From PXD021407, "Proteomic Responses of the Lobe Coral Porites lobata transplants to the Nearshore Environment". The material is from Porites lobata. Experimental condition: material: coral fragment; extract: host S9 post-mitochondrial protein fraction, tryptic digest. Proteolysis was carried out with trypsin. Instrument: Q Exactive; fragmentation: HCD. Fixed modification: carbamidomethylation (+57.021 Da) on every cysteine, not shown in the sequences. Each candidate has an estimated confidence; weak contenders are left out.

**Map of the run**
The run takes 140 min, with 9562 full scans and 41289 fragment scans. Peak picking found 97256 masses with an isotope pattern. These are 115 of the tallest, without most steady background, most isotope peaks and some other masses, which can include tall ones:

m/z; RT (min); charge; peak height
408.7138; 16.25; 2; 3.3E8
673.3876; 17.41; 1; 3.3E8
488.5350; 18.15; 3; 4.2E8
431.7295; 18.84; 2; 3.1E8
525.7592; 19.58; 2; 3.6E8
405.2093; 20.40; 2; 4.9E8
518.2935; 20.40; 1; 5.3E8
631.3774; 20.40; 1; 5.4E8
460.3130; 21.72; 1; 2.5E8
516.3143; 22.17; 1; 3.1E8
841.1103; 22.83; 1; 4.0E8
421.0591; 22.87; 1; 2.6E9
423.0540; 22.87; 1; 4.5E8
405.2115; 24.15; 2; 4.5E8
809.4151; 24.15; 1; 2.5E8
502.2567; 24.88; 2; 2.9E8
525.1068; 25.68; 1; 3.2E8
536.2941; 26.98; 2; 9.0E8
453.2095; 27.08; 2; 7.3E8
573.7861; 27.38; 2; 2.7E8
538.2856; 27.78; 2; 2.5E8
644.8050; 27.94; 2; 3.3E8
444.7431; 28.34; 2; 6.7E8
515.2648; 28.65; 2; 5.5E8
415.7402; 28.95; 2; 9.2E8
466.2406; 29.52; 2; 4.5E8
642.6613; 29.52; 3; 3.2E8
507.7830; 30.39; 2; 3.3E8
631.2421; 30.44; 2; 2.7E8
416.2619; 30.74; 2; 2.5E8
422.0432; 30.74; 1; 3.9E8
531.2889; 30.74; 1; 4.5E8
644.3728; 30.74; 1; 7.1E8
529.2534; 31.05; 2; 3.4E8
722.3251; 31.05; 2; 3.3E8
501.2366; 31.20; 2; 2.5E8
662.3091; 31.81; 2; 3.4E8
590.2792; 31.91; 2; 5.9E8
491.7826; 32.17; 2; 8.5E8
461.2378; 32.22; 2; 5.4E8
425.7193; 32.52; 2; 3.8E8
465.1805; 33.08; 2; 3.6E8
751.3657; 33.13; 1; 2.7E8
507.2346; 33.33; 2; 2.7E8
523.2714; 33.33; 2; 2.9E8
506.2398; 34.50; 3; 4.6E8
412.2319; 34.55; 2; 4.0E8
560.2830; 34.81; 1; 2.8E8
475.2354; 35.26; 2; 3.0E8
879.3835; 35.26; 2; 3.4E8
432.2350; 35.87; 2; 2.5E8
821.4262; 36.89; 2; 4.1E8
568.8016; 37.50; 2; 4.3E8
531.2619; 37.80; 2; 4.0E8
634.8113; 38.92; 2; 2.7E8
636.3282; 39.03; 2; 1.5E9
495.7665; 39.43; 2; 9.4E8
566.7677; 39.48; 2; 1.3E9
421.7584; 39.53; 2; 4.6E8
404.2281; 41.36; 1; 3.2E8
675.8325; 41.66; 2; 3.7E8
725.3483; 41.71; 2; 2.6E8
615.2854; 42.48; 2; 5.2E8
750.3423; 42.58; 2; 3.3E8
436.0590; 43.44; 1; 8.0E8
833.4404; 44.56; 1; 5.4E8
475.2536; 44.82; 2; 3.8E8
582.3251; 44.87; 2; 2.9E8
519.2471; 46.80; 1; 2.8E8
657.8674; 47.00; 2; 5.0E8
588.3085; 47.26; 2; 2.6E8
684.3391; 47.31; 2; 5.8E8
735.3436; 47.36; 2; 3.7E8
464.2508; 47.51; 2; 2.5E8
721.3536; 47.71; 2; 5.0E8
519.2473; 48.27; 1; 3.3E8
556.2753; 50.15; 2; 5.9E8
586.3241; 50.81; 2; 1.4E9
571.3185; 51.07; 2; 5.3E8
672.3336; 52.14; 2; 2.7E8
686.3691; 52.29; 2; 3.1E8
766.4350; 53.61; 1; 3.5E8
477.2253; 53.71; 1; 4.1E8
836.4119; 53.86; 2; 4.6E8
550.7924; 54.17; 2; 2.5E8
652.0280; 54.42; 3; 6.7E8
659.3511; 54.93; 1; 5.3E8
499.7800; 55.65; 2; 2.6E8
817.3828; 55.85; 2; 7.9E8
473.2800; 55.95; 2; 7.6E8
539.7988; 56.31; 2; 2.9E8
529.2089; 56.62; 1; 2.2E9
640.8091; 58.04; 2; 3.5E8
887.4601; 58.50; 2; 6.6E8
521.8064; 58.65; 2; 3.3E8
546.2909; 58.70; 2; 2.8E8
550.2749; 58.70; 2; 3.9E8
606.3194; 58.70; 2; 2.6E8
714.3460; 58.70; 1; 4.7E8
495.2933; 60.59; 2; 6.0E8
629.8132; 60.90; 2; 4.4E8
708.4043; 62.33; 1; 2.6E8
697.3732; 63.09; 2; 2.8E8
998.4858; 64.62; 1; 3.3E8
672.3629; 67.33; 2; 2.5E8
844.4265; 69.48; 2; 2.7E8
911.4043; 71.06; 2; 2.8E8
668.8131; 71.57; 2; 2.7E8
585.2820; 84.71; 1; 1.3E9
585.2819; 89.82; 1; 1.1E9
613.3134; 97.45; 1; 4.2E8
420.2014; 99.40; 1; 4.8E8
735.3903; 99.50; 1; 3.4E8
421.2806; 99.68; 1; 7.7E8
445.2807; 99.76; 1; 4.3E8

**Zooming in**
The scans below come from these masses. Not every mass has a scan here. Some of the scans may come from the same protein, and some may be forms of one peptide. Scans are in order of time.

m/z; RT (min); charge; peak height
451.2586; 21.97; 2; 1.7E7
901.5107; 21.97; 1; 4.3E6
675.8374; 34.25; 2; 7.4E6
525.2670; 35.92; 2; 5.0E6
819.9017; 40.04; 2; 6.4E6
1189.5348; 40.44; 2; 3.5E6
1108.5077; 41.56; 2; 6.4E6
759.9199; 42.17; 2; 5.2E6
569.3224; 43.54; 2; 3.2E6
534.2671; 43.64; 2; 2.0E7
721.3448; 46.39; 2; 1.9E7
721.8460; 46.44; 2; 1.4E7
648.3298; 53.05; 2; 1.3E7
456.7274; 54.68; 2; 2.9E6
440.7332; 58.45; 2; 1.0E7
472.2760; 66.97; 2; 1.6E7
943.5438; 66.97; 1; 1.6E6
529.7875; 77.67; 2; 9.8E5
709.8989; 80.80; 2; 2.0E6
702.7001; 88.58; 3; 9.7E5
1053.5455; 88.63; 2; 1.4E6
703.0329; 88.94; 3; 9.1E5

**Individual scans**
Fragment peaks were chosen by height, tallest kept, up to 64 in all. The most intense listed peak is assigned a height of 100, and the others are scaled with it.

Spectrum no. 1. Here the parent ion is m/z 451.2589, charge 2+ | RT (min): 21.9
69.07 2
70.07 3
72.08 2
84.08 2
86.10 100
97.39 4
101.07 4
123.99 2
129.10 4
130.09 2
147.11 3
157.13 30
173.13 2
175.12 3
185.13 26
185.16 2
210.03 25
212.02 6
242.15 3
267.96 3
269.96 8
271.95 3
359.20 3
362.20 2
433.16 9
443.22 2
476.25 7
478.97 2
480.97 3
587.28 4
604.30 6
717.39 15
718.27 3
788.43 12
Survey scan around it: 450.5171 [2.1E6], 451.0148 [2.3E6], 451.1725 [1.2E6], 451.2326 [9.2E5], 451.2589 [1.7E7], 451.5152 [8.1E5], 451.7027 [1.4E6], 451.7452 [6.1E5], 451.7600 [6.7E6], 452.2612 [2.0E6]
Hits:
1. LAINQSQK 0.98
Ions assigned:
86.10,imm. L/I
157.13,a2
185.13,b2
717.39,y6
788.43,y7
604.30,y5
587.28,y5-NH3
129.10,y1-H2O
101.07,imm. Q
359.20,y6++
147.11,y1
362.20,y3
84.08,imm. K-NH3
130.09,y1-NH3

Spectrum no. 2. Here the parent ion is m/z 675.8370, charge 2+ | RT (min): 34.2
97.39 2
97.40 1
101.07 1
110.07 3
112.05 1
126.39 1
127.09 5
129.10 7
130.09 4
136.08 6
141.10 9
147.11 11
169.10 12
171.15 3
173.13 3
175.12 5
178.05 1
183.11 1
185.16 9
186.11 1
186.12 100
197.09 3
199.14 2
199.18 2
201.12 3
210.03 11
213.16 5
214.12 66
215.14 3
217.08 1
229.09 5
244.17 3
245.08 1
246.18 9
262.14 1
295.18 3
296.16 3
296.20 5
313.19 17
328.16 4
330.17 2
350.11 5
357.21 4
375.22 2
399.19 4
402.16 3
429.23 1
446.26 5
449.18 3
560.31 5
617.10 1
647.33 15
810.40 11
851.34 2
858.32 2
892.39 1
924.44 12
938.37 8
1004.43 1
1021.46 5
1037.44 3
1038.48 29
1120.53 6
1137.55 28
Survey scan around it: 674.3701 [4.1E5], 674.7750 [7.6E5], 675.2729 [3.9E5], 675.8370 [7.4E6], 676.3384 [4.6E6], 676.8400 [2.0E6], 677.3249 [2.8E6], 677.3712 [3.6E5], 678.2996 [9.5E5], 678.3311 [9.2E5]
Hits:
1. NVVNNYSNAEVK 0.99
Ions assigned:
186.12,a2
214.12,b2
1038.48,y9
1137.55,y10
313.19,b3
647.33,y6
924.44,y8
810.40,y7
147.11,y1
246.18,y2
129.10,y1-H2O
1120.53,y10-NH3
136.08,imm. Y
560.31,y5
229.09,internal-NN
1021.46,y9-NH3
446.26,y4
130.09,y1-NH3
328.16,internal-VNN
357.21,y3-H2O
171.15,internal-VV-CO
295.18,b3-H2O
197.09,b2-NH3
402.16,internal-SNAE
296.16,b3-NH3
375.22,y3
199.14,internal-VV
429.23,y4-NH3

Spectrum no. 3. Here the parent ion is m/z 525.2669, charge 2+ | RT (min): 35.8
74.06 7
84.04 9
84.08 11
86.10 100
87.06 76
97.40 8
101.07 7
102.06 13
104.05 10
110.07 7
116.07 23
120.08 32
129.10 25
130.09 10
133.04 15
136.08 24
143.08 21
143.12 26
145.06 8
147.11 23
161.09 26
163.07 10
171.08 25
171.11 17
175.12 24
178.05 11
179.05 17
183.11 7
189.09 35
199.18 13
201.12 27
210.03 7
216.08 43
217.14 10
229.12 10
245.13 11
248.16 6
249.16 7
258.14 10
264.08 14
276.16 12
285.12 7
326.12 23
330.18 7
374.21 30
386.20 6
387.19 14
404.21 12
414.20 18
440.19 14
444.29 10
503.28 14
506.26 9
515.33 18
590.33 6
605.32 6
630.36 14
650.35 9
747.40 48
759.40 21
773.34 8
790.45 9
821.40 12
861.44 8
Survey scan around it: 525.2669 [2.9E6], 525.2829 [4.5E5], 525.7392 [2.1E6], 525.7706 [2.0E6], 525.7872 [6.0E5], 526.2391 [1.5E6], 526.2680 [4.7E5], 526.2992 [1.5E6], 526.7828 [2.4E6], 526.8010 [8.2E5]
Hits:
1. STNPFVQEK 0.99
Ions assigned:
87.06,imm. N
747.40,y6
189.09,b2
120.08,imm. F
374.21,y6++
161.09,a2
171.08,b2-H2O
129.10,y1-H2O
147.11,y1
503.28,y4
387.19,y3-NH3
102.06,imm. E
404.21,y3
276.16,y2
84.08,imm. K-NH3
130.09,y1-NH3
258.14,y2-H2O
84.04,imm. E-H2O
650.35,y5
861.44,y7
285.12,b3-H2O
74.06,imm. T
101.07,imm. Q
386.20,y3-H2O

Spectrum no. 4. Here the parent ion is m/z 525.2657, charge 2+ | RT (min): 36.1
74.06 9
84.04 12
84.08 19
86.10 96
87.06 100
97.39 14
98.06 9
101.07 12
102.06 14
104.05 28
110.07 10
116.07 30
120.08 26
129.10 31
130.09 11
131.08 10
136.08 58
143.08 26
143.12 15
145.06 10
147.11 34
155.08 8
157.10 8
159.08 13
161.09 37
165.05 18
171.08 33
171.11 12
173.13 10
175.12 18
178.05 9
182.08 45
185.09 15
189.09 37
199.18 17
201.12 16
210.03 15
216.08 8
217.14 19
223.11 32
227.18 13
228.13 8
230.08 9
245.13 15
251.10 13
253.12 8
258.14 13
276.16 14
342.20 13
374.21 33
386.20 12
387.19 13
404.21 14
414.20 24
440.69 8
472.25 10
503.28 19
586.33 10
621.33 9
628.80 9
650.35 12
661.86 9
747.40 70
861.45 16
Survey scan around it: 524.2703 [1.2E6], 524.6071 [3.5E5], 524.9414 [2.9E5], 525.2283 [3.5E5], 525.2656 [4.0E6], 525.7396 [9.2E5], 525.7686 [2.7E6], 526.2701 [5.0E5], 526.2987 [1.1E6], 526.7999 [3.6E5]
Same precursor as scan 3 and at about the same time. Shared peaks include that scan's y1, y2, y3, y4, y5, y6, y6++ and y7.
Hits:
1. STNPFVQEK 0.99
Ions assigned:
87.06,imm. N
747.40,y6
189.09,b2
161.09,a2
147.11,y1
374.21,y6++
171.08,b2-H2O
129.10,y1-H2O
120.08,imm. F
84.08,imm. K-NH3
503.28,y4
861.45,y7
102.06,imm. E
404.21,y3
276.16,y2
258.14,y2-H2O
387.19,y3-NH3
84.04,imm. E-H2O
101.07,imm. Q
386.20,y3-H2O
650.35,y5
130.09,y1-NH3
472.25,internal-PFVQ
74.06,imm. T

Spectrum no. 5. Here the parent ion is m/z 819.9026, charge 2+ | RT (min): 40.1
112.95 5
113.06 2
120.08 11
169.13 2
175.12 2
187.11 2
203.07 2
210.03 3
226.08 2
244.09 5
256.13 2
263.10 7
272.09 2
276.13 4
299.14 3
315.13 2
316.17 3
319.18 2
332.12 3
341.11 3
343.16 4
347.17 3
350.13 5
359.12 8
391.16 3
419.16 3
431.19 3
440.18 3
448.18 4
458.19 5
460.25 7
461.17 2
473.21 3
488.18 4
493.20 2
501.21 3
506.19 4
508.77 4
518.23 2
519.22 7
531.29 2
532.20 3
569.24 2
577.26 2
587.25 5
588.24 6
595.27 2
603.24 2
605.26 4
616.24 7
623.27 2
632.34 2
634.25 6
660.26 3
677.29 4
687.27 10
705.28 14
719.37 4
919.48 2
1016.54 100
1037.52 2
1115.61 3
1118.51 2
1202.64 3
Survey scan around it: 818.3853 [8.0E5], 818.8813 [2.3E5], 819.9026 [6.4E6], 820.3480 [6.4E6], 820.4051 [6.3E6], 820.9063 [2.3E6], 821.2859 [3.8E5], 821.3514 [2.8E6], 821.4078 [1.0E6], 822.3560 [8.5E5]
Hits:
1. FDSSSVPVTSTAPTSR 0.99
Ions assigned:
1016.54,y10
120.08,imm. F
263.10,b2
460.25,y4
350.13,b3
508.77,y10++
605.26,b6-H2O
719.37,y7
506.19,b5-H2O
1202.64,y12
1115.61,y11
332.12,b3-H2O
419.16,b4-H2O
531.29,y5
175.12,y1
595.27,a6
187.11,internal-SV
203.07,internal-DS
623.27,b6
919.48,y9
632.34,y6

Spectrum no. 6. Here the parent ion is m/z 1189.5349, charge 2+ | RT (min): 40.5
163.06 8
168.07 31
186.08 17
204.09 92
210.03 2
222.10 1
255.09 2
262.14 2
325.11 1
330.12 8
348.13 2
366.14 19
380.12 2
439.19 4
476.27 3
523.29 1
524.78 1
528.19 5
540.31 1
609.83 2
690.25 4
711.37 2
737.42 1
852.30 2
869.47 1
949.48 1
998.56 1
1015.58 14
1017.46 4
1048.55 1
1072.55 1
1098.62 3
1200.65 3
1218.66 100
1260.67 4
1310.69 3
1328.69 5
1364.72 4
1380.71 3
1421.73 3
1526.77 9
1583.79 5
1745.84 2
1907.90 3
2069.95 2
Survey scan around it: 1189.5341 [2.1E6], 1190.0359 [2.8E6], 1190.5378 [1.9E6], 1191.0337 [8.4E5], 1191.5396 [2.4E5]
Hits:
1. GIVGN(HexNAc2Hex5Fuc1)VTLDK 0.90
Ions assigned:
1218.66,Y1
204.09,HexNAc oxonium
168.07,HexNAc-2H2O oxonium
366.14,HexHexNAc oxonium
186.08,HexNAc-H2O oxonium
1015.58,Y0
528.19,Hex2HexNAc oxonium
1583.79,Y3
1364.72,Y1+Fuc
1907.90,Y5
1421.73,Y2
476.27,y4
1745.84,Y4
711.37,Y2++
609.83,Y1++
262.14,y2
523.29,b6-NH3
737.42,b8-NH3
869.47,b9
540.31,b6

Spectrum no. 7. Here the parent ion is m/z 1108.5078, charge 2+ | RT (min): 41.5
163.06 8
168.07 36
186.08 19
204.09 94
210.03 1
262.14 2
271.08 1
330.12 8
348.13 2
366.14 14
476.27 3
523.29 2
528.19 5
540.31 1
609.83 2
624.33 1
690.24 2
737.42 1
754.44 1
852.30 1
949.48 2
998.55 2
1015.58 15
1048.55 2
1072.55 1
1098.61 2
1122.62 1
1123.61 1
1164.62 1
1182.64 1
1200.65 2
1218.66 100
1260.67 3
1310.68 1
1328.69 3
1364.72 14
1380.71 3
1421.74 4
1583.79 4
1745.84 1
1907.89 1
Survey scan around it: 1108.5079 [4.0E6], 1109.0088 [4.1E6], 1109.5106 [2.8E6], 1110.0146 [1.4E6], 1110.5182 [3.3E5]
Hits:
1. GIVGN(HexNAc2Hex4Fuc1)VTLDK 0.90
Ions assigned:
1218.66,Y1
204.09,HexNAc oxonium
168.07,HexNAc-2H2O oxonium
186.08,HexNAc-H2O oxonium
1015.58,Y0
366.14,HexHexNAc oxonium
1364.72,Y1+Fuc
528.19,Hex2HexNAc oxonium
1583.79,Y3
1421.74,Y2
476.27,y4
262.14,y2
523.29,b6-NH3
609.83,Y1++
737.42,b8-NH3
540.31,b6
624.33,b7-NH3
1907.89,Y5
1745.84,Y4
754.44,b8

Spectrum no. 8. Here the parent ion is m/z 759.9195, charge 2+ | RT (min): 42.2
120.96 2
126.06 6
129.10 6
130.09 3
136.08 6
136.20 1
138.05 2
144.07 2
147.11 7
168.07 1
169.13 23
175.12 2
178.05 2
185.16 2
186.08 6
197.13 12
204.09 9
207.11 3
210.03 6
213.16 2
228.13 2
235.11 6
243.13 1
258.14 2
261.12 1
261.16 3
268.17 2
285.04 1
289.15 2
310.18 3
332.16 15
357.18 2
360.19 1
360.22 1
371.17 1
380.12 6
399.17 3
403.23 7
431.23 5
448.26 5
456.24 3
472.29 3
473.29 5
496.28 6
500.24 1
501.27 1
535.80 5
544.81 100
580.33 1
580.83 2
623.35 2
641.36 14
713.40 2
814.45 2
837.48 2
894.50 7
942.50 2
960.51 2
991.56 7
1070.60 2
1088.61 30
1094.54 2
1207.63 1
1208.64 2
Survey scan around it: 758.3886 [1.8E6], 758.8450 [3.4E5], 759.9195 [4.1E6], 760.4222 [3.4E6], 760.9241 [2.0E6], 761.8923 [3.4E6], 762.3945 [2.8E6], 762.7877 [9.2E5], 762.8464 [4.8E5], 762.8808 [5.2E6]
Hits:
1. YAPVPPGPVPPATQK 0.99
Ions assigned:
544.81,y11++
1088.61,y11
169.13,internal-PV-CO
332.16,b3
641.36,y6
197.13,internal-PV
147.11,y1
991.56,y10
894.50,y9
403.23,a4
235.11,b2
129.10,y1-H2O
136.08,imm. Y
496.28,y10++
448.26,internal-PVPPG
535.80,y11-H2O++
431.23,b4
207.11,a2
130.09,y1-NH3
268.17,internal-APV
837.48,y8
258.14,y2-NH3
1070.60,y11-H2O
623.35,y6-H2O

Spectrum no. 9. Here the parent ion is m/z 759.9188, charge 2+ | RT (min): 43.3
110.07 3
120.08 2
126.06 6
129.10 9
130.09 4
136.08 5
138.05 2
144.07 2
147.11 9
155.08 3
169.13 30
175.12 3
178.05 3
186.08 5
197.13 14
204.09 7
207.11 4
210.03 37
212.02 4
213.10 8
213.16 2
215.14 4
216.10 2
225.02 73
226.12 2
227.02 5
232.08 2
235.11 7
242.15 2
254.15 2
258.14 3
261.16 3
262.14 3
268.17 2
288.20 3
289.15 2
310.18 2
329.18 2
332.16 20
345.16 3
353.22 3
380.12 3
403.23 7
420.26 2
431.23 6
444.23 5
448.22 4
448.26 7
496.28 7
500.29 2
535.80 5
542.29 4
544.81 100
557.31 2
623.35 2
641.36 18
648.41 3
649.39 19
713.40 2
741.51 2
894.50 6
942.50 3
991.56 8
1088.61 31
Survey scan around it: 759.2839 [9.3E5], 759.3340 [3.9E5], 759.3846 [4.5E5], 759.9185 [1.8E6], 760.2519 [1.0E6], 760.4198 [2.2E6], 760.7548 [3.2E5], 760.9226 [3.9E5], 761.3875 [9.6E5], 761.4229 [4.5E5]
Same precursor as scan 8. The peaks in common include that scan's b4, y1, y6, y9, y10, y10++, y11 and y11++.
Hits:
1. YAPVPPGPVPPATQK 0.99
Ions assigned:
544.81,y11++
1088.61,y11
169.13,internal-PV-CO
332.16,b3
641.36,y6
197.13,internal-PV
147.11,y1
129.10,y1-H2O
991.56,y10
235.11,b2
403.23,a4
496.28,y10++
448.26,internal-PVPPG
894.50,y9
431.23,b4
535.80,y11-H2O++
136.08,imm. Y
207.11,a2
130.09,y1-NH3
258.14,y2-NH3
155.08,internal-PG
254.15,internal-GPV
268.17,internal-APV
623.35,y6-H2O

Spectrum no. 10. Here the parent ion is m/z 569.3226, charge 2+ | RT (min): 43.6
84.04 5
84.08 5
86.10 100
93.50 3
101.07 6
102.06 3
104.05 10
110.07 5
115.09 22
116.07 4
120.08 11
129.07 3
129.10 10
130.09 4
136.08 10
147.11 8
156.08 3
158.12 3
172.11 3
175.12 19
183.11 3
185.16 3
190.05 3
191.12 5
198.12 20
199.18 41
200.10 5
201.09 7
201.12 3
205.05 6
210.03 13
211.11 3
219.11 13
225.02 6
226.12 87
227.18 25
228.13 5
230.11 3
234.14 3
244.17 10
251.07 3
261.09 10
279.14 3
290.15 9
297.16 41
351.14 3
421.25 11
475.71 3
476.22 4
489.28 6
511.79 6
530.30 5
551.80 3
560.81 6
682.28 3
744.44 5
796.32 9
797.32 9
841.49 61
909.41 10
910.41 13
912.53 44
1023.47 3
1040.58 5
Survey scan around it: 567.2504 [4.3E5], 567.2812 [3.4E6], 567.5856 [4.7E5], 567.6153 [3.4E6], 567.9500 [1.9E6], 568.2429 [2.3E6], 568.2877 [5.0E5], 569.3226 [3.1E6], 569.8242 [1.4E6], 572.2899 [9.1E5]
Hits:
1. PQAPTLNQLR 0.99
Ions assigned:
86.10,imm. L/I
226.12,b2
841.49,y7
912.53,y8
297.16,b3
198.12,a2
175.12,y1
421.25,y7++
560.81,parent-NH3++
511.79,y9-H2O++
101.07,imm. Q
200.10,internal-QA
228.13,internal-LN
530.30,y4
1040.58,y9
744.44,y6
84.04,imm. Q-NH3
172.11,internal-QA-CO
279.14,b3-H2O

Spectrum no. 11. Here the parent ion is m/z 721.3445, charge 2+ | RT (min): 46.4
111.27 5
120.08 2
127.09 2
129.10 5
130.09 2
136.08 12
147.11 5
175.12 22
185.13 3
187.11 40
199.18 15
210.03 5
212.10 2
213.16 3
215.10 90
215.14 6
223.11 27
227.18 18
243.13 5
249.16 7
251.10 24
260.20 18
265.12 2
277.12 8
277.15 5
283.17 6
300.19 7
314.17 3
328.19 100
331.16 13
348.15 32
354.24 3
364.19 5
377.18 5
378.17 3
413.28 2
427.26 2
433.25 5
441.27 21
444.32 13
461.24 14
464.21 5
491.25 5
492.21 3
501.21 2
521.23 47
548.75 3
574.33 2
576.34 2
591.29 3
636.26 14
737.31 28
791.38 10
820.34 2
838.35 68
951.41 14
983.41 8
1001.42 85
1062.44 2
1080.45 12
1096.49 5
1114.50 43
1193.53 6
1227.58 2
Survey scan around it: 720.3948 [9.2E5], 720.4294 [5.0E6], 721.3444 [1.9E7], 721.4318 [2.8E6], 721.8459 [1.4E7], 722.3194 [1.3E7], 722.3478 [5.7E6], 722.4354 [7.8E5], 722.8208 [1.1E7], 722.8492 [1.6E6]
Hits:
1. DVILYTTDGSSDR 0.99
Ions assigned:
328.19,b3
215.10,b2
1001.42,y9
838.35,y8
521.23,y5
1114.50,y10
187.11,a2
737.31,y7
175.12,y1
441.27,b4
227.18,internal-IL
199.18,internal-IL-CO
636.26,y6
136.08,imm. Y
983.41,y9-H2O
249.16,internal-LY-CO
300.19,a3
277.15,internal-LY
1096.49,y10-H2O
377.18,y3
464.21,y4
492.21,y9-H2O++
548.75,y10-H2O++
213.16,internal-VI
1227.58,y11
820.34,y8-H2O
501.21,y9++
413.28,a4
265.12,internal-YT
Likely also present: SYLECAETDDIK [z=2] - y1 147.11, b2 251.10, y2 260.20, b3 364.19, y5 591.29, y7 791.38, y8 951.41, y9 1080.45, y10 1193.53

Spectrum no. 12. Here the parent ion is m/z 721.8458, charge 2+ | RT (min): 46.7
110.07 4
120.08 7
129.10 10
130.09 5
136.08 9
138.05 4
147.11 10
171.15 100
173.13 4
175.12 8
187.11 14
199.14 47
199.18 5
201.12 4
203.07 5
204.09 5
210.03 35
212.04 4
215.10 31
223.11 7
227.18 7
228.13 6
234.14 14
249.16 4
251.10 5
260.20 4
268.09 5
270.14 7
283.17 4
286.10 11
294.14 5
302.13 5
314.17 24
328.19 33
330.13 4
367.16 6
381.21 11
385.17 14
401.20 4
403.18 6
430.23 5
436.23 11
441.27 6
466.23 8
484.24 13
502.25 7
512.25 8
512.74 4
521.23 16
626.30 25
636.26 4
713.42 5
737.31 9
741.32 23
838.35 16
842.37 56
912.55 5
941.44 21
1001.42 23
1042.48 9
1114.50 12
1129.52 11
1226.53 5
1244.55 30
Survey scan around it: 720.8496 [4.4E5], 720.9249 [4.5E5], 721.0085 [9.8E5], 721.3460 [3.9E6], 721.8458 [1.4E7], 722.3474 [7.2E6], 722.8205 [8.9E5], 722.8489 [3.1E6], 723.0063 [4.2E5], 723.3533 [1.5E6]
Hits:
1. DVILYTTDGSSDR at M+1 0.99
Ions assigned:
328.19,b3
215.10,b2
1001.42,y9
838.35,y8
521.23,y5
187.11,a2
1114.50,y10
136.08,imm. Y
737.31,y7
175.12,y1
441.27,b4
636.26,y6

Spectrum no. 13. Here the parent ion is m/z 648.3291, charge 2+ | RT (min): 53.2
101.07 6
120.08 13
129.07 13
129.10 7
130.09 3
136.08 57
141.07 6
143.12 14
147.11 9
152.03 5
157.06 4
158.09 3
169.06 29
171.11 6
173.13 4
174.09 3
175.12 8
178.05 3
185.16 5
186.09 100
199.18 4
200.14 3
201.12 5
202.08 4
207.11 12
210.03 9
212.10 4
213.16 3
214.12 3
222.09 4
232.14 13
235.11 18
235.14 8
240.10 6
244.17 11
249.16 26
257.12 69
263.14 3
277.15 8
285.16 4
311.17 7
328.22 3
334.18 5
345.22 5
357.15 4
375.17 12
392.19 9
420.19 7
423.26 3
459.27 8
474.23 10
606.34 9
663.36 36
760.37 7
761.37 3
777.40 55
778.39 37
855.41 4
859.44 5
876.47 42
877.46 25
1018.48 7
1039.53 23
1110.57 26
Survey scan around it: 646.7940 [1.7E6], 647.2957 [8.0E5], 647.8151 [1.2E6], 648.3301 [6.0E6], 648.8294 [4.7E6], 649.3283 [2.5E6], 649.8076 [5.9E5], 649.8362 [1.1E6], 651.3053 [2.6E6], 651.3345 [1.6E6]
Hits:
1. GQAYVNGFNLGR 0.99
Ions assigned:
186.09,b2
257.12,b3
136.08,imm. Y
777.40,y7
876.47,y8
663.36,y6
169.06,b2-NH3
1110.57,y10
1039.53,y9
235.11,internal-AY
143.12,internal-LG-CO
232.14,y2
120.08,imm. F
207.11,internal-AY-CO
392.19,a4
606.34,y5
175.12,y1
459.27,y4
235.14,internal-YV-CO
420.19,b4
760.37,y7-NH3
171.11,internal-LG
240.10,b3-NH3
101.07,imm. Q
345.22,y3
334.18,internal-AYV
859.44,y8-NH3
285.16,internal-NLG
214.12,internal-VN
263.14,internal-YV
158.09,a2

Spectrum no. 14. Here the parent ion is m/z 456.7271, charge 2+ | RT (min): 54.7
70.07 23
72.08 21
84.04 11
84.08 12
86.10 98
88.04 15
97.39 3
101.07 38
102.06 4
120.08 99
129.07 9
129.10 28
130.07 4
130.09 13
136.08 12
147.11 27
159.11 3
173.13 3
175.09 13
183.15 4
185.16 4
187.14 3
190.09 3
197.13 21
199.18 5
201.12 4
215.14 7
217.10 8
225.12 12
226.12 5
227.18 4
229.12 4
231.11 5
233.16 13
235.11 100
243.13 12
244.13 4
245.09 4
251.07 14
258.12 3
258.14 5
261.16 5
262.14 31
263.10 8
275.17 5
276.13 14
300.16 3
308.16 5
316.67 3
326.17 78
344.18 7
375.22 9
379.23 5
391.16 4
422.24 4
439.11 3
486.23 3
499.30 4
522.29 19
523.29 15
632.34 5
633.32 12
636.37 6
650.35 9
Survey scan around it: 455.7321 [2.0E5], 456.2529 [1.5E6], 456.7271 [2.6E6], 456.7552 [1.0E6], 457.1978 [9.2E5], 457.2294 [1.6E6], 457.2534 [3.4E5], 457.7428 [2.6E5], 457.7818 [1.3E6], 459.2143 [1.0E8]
Hits:
1. DFQFIDK 0.80
Ions assigned:
235.11,a2
120.08,imm. F
86.10,imm. L/I
101.07,imm. Q
262.14,y2
129.10,y1-H2O
147.11,y1
522.29,y4
88.04,a1
276.13,internal-FQ
130.09,y1-NH3
233.16,internal-FI-CO
84.08,imm. K-NH3
633.32,y5-NH3
84.04,imm. Q-NH3
375.22,y3
650.35,y5
263.10,b2
261.16,internal-FI
632.34,y5-H2O
391.16,b3
229.12,internal-ID
201.12,internal-ID-CO
244.13,y2-H2O
245.09,b2-H2O
316.67,y5-H2O++

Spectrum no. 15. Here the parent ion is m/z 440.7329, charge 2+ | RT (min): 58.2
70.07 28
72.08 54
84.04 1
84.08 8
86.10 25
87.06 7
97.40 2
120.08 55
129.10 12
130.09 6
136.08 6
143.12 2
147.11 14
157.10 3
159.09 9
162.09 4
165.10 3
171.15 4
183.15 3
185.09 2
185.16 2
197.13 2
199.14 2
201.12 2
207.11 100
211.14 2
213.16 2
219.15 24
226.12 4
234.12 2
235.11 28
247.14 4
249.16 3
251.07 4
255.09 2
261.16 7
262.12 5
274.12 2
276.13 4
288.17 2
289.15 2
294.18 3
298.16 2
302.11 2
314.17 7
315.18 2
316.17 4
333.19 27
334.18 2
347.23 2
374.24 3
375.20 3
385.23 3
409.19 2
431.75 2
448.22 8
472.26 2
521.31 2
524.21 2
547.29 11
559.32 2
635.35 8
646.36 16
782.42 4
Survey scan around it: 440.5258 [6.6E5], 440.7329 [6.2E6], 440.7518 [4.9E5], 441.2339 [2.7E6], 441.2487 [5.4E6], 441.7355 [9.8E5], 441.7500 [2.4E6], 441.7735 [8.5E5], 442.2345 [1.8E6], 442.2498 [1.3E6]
Hits:
1. SFVVDWK 0.85
Ions assigned:
207.11,a2
120.08,imm. F
72.08,imm. V
235.11,b2
333.19,y2
219.15,internal-FV-CO
646.36,y5
147.11,y1
129.10,y1-H2O
547.29,y4
159.09,imm. W
448.22,y3
84.08,imm. K-NH3
314.17,internal-VVD
130.09,y1-NH3
247.14,internal-FV
316.17,b3-H2O
171.15,internal-VV-CO
334.18,b3
274.12,internal-DW-CO
199.14,internal-VV
315.18,y2-H2O
302.11,internal-DW

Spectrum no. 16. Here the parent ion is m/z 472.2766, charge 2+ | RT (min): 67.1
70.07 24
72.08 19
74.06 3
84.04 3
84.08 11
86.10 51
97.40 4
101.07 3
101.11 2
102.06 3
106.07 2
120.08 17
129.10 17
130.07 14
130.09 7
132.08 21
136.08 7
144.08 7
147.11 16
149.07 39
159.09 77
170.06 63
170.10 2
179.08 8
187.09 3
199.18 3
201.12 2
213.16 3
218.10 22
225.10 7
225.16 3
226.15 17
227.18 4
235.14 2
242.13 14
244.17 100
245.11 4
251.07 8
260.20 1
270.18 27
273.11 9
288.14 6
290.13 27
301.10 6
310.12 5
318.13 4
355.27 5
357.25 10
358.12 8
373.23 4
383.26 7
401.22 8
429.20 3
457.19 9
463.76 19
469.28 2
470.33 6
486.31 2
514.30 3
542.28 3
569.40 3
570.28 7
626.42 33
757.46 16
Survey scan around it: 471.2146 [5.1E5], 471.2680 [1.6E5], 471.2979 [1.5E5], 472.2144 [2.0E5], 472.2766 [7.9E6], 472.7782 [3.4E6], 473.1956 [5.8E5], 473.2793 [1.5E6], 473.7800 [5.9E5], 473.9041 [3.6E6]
Hits:
1. WMGVLLPK 0.99
Ions assigned:
244.17,y2
159.09,imm. W
86.10,imm. L/I
626.42,y6
290.13,a2
270.18,internal-GVL
70.07,imm. P
463.76,parent-NH3++
72.08,imm. V
129.10,y1-H2O
226.15,y2-H2O
757.46,y7
147.11,y1
84.08,imm. K-NH3
357.25,y3
401.22,internal-MGVL
383.26,internal-GVLL
130.09,y1-NH3
288.14,internal-MGV
470.33,y4
227.18,internal-LL
318.13,b2
569.40,y5
213.16,internal-VL
199.18,internal-LL-CO
101.11,imm. K

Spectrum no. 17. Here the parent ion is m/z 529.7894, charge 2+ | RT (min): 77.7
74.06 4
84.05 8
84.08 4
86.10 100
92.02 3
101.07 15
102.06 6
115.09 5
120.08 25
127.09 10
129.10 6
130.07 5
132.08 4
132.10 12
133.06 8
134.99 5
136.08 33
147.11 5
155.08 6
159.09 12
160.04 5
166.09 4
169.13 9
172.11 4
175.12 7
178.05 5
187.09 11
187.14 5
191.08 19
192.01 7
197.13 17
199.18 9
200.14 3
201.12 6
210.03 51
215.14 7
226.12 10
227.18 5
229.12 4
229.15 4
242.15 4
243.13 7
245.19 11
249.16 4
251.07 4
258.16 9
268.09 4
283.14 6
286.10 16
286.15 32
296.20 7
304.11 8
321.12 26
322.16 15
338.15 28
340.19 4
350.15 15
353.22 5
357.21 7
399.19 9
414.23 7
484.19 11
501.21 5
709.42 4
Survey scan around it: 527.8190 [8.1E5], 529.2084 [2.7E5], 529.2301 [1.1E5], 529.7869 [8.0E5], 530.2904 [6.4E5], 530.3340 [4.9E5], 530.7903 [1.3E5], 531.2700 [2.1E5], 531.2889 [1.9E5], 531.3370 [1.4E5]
Hits:
1. YWPVVGPQI 0.60
Ions assigned:
86.10,imm. L/I
136.08,imm. Y
350.15,b2
101.07,imm. Q
322.16,a2
132.10,y1
159.09,imm. W
84.05,imm. Q-NH3
357.21,y3
414.23,y4
243.13,y2-NH3
296.20,internal-PVV
283.14,internal-GPQ
353.22,internal-PVVG
242.15,y2-H2O
340.19,y3-NH3
709.42,y7

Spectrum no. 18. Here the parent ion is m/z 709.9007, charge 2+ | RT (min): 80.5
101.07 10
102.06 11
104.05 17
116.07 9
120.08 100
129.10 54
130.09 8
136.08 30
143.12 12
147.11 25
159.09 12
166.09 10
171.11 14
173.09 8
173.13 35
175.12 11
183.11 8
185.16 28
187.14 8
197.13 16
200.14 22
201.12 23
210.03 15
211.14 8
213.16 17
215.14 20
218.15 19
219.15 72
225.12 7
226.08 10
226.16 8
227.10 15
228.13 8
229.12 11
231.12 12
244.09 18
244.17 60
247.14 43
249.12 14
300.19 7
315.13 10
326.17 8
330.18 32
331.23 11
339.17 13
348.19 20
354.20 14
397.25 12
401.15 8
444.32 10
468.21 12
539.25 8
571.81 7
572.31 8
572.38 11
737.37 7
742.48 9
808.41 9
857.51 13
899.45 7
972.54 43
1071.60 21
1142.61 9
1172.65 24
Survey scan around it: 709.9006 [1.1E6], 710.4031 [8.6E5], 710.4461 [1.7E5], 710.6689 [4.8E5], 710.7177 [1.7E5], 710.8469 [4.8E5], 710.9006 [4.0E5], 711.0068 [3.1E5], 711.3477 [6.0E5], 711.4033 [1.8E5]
Hits:
1. VFTVDDAVQLIAK 0.99
Ions assigned:
120.08,imm. F
219.15,a2
129.10,y1-H2O
972.54,y9
247.14,b2
330.18,b3-H2O
147.11,y1
1172.65,y11
201.12,y2-NH3
200.14,y2-H2O
1071.60,y10
348.19,b3
218.15,y2
171.11,internal-AV
249.12,internal-FT
857.51,y8
143.12,internal-AV-CO
572.38,y5
331.23,y3
101.07,imm. Q
444.32,y4
742.48,y7
228.13,internal-VQ
130.09,y1-NH3

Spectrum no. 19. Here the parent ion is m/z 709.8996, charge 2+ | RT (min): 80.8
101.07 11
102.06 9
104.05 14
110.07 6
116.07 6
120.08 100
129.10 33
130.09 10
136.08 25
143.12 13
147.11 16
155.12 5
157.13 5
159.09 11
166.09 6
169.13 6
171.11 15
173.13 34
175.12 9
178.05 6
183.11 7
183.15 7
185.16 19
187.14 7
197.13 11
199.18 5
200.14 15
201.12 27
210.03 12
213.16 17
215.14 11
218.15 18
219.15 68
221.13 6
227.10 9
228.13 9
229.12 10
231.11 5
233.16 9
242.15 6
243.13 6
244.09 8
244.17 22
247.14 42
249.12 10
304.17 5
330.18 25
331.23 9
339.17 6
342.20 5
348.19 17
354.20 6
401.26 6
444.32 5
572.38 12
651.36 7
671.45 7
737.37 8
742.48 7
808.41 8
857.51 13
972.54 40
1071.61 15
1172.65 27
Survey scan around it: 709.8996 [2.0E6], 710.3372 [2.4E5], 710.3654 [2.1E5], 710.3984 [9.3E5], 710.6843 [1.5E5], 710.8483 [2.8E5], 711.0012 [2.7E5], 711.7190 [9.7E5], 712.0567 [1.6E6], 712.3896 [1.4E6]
Same precursor as scan 18 and at about the same time. The peaks in common include scan 18's y3, y4, y5, y7, y8, y9, y10 and y11.
Hits:
1. VFTVDDAVQLIAK 0.99
Ions assigned:
120.08,imm. F
219.15,a2
247.14,b2
972.54,y9
129.10,y1-H2O
201.12,y2-NH3
1172.65,y11
330.18,b3-H2O
218.15,y2
348.19,b3
147.11,y1
1071.61,y10
171.11,internal-AV
200.14,y2-H2O
143.12,internal-AV-CO
857.51,y8
572.38,y5
101.07,imm. Q
130.09,y1-NH3
249.12,internal-FT
331.23,y3
228.13,internal-VQ
651.36,y12-H2O++
671.45,y6
742.48,y7
221.13,internal-FT-CO
242.15,internal-QL
231.11,internal-FT-H2O
444.32,y4

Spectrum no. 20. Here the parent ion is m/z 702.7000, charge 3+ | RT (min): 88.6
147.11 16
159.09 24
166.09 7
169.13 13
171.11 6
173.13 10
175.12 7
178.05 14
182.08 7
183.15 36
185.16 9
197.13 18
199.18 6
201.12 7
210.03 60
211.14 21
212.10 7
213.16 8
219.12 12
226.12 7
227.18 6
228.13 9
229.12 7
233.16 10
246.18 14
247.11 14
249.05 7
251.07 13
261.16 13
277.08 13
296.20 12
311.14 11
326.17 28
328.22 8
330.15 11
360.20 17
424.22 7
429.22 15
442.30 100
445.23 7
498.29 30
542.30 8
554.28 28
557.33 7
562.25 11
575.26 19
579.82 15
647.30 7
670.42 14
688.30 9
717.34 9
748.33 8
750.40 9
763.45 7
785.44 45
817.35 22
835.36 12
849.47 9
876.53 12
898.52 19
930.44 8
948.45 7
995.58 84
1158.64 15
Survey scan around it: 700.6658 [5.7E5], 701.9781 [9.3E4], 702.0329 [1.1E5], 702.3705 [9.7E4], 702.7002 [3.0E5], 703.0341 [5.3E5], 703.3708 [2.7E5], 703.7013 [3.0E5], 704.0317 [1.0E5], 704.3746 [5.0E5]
Hits:
1. M(ox)VLSDWSIYPLDLDPVVK 0.99
Ions assigned:
442.30,y4
995.58,y9
785.44,y7
183.15,internal-PL-CO
498.29,y9++
554.28,internal-PLDLD
326.17,internal-PLD
159.09,imm. W
817.35,b7-H2O
211.14,internal-PL
898.52,y8
197.13,internal-PV
360.20,b3
147.11,y1
429.22,b4-H2O
1158.64,y10
579.82,y10++
247.11,b2
246.18,y2
670.42,y6
169.13,internal-PV-CO
835.36,b7
296.20,b3-CH4SO
219.12,a2
562.25,b5
173.13,y3++
185.16,internal-VL-CO
930.44,b8-H2O
748.33,b6
328.22,y3-NH3
213.16,internal-VL
229.12,internal-LD
201.12,internal-LS
557.33,y5
948.45,b8

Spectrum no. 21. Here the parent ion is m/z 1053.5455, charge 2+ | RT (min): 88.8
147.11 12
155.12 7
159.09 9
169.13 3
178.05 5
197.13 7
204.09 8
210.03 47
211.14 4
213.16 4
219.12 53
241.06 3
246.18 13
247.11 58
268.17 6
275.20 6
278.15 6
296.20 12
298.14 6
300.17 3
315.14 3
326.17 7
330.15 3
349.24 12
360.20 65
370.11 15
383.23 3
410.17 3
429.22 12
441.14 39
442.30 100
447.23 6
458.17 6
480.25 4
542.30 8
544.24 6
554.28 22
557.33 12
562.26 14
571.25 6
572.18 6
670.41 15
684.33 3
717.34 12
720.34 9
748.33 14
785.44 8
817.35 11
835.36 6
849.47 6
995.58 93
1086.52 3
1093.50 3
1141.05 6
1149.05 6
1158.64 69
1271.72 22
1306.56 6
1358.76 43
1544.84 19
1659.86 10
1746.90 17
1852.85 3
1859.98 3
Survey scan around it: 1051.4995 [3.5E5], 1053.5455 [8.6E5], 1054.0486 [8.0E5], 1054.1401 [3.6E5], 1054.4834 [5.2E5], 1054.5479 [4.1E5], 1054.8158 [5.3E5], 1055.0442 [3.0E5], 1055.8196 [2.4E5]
Same neutral mass as scan 20, at another charge and at about the same time. The peaks in common include scan 20's y1, y2, y4, y5, y6, y7, y9 and y10.
Hits:
1. M(ox)VLSDWSIYPLDLDPVVK 0.99
Ions assigned:
442.30,y4
995.58,y9
1158.64,y10
360.20,b3
247.11,b2
219.12,a2
1358.76,y12
1271.72,y11
554.28,internal-PLDLD
1544.84,y13
1746.90,y15
670.41,y6
562.26,b5
748.33,b6
246.18,y2
296.20,b3-CH4SO
557.33,y5
429.22,b4-H2O
147.11,y1
817.35,b7-H2O
1659.86,y14
159.09,imm. W
720.34,a6
785.44,y7
197.13,internal-PV
326.17,internal-PLD
447.23,b4
544.24,b5-H2O
835.36,b7
211.14,internal-PL
213.16,internal-VL
1859.98,y16
383.23,b4-CH4SO
1093.50,b9-H2O
684.33,b6-CH4SO
169.13,internal-PV-CO

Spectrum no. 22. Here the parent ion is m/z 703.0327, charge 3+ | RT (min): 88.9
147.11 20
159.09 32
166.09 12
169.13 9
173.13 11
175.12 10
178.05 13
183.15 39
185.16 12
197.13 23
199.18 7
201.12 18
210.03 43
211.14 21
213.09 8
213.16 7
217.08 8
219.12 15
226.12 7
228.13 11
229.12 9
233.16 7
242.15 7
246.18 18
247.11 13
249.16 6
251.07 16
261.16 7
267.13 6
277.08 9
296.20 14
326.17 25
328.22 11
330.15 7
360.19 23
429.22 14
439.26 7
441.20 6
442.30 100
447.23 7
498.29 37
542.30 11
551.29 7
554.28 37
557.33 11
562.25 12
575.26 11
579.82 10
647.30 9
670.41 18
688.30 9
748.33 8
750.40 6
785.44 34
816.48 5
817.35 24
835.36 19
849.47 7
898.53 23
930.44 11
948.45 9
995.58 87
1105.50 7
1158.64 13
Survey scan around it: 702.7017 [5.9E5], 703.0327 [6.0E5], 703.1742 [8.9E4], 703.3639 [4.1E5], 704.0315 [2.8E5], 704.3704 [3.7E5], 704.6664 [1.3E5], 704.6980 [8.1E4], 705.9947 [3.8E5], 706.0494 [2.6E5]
Hits:
1. M(ox)VLSDWSIYPLDLDPVVK at M+1 0.99
Ions assigned:
442.30,y4
995.58,y9
183.15,internal-PL-CO
498.29,y9++
554.28,internal-PLDLD
785.44,y7
159.09,imm. W
326.17,internal-PLD
817.35,b7-H2O
898.53,y8
360.19,b3
197.13,internal-PV
211.14,internal-PL
147.11,y1
835.36,b7
246.18,y2
670.41,y6
201.12,internal-LS
219.12,a2
429.22,b4-H2O
296.20,b3-CH4SO
1158.64,y10
247.11,b2
562.25,b5
185.16,internal-VL-CO
173.13,y3++
557.33,y5
930.44,b8-H2O
328.22,y3-NH3
579.82,y10++
948.45,b8
169.13,internal-PV-CO
229.12,internal-LD
748.33,b6
213.09,internal-DP
213.16,internal-VL
447.23,b4
439.26,internal-PLDL
441.20,internal-DLDP

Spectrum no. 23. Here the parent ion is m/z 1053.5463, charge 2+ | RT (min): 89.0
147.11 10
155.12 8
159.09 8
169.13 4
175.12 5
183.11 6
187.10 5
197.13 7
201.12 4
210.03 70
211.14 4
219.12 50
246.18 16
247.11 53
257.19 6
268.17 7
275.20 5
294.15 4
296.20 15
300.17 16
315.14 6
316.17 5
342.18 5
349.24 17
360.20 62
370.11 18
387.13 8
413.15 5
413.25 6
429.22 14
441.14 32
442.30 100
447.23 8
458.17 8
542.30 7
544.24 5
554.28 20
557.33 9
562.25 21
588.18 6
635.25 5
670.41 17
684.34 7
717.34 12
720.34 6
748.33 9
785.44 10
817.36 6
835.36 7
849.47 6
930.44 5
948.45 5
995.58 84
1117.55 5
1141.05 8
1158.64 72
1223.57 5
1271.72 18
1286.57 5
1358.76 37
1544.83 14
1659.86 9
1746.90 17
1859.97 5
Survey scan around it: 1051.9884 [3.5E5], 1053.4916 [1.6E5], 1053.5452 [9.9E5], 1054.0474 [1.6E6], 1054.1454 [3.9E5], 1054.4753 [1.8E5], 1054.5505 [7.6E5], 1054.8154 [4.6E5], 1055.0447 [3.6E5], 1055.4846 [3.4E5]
Same neutral mass as scan 20, at another charge and at about the same time. Shared peaks include that scan's y1, y2, y4, y5, y6, y7, y9 and y10.
Hits:
1. M(ox)VLSDWSIYPLDLDPVVK 0.99
Ions assigned:
442.30,y4
995.58,y9
1158.64,y10
360.20,b3
247.11,b2
219.12,a2
1358.76,y12
562.25,b5
554.28,internal-PLDLD
1271.72,y11
670.41,y6
1746.90,y15
246.18,y2
296.20,b3-CH4SO
1544.83,y13
429.22,b4-H2O
147.11,y1
785.44,y7
748.33,b6
557.33,y5
1659.86,y14
159.09,imm. W
447.23,b4
684.34,b6-CH4SO
835.36,b7
197.13,internal-PV
817.36,b7-H2O
720.34,a6
183.11,b2-CH4SO
948.45,b8
1859.97,y16
930.44,b8-H2O
342.18,b3-H2O
544.24,b5-H2O
211.14,internal-PL
169.13,internal-PV-CO
201.12,internal-LS

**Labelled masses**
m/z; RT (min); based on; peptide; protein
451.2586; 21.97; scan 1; LAINQSQK; ENTH domain-containing protein (A0ABN8P7K5)
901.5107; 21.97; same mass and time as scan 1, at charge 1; LAINQSQK; ENTH domain-containing protein (A0ABN8P7K5)
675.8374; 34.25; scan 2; NVVNNYSNAEVK; ENTH domain-containing protein (A0ABN8P7K5)
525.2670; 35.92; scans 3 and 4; STNPFVQEK; ENTH domain-containing protein (A0ABN8P7K5)
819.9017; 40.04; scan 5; FDSSSVPVTSTAPTSR; ENTH domain-containing protein (A0ABN8P7K5)
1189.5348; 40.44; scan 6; GIVGN(HexNAc2Hex5Fuc1)VTLDK; Beta-galactosidase (A0ABN8Q0Y9)
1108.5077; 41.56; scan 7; GIVGN(HexNAc2Hex4Fuc1)VTLDK; Beta-galactosidase (A0ABN8Q0Y9)
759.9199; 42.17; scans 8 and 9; YAPVPPGPVPPATQK; Beta-galactosidase (A0ABN8Q0Y9)
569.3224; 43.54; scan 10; PQAPTLNQLR; ENTH domain-containing protein (A0ABN8P7K5)
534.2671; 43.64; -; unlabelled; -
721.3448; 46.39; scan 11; DVILYTTDGSSDR; Beta-galactosidase (A0ABN8Q0Y9)
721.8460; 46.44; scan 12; DVILYTTDGSSDR at M+1; Beta-galactosidase (A0ABN8Q0Y9)
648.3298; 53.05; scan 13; GQAYVNGFNLGR; Beta-galactosidase (A0ABN8Q0Y9)
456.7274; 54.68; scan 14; DFQFIDK (uncertain); ENTH domain-containing protein (A0ABN8P7K5), if the peptide is right
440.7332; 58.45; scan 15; SFVVDWK; Beta-galactosidase (A0ABN8Q0Y9)
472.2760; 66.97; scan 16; WMGVLLPK; Beta-galactosidase (A0ABN8Q0Y9)
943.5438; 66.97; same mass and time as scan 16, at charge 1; WMGVLLPK; Beta-galactosidase (A0ABN8Q0Y9)
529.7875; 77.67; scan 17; YWPVVGPQI (uncertain); Beta-galactosidase (A0ABN8Q0Y9), if the peptide is right
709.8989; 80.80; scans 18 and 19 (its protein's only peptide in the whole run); VFTVDDAVQLIAK; Acyl carrier protein (A0ABN8REG9) (rests on one peptide)
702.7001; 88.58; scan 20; M(ox)VLSDWSIYPLDLDPVVK; Beta-galactosidase (A0ABN8Q0Y9)
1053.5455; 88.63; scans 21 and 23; M(ox)VLSDWSIYPLDLDPVVK; Beta-galactosidase (A0ABN8Q0Y9)
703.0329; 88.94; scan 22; M(ox)VLSDWSIYPLDLDPVVK at M+1; Beta-galactosidase (A0ABN8Q0Y9)

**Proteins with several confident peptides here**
- Scans 1, 2, 3, 4, 5 and 10: 5 peptides of ENTH domain-containing protein (PLOB_00038633, A0ABN8P7K5). These scans cover residues 9-20, 179-194, 249-256 and 478-496 of its 539 residues. Scan 14 may belong here too.
- Scans 6, 7, 8, 9, 11, 12, 13, 15, 16, 20, 21, 22 and 23: 7 peptides of Beta-galactosidase (PLOB_00050005, A0ABN8Q0Y9). These scans cover residues 26-32, 158-165, 211-223, 358-372, 495-522 and 566-577 of its 677 residues. Scan 17 may belong here too.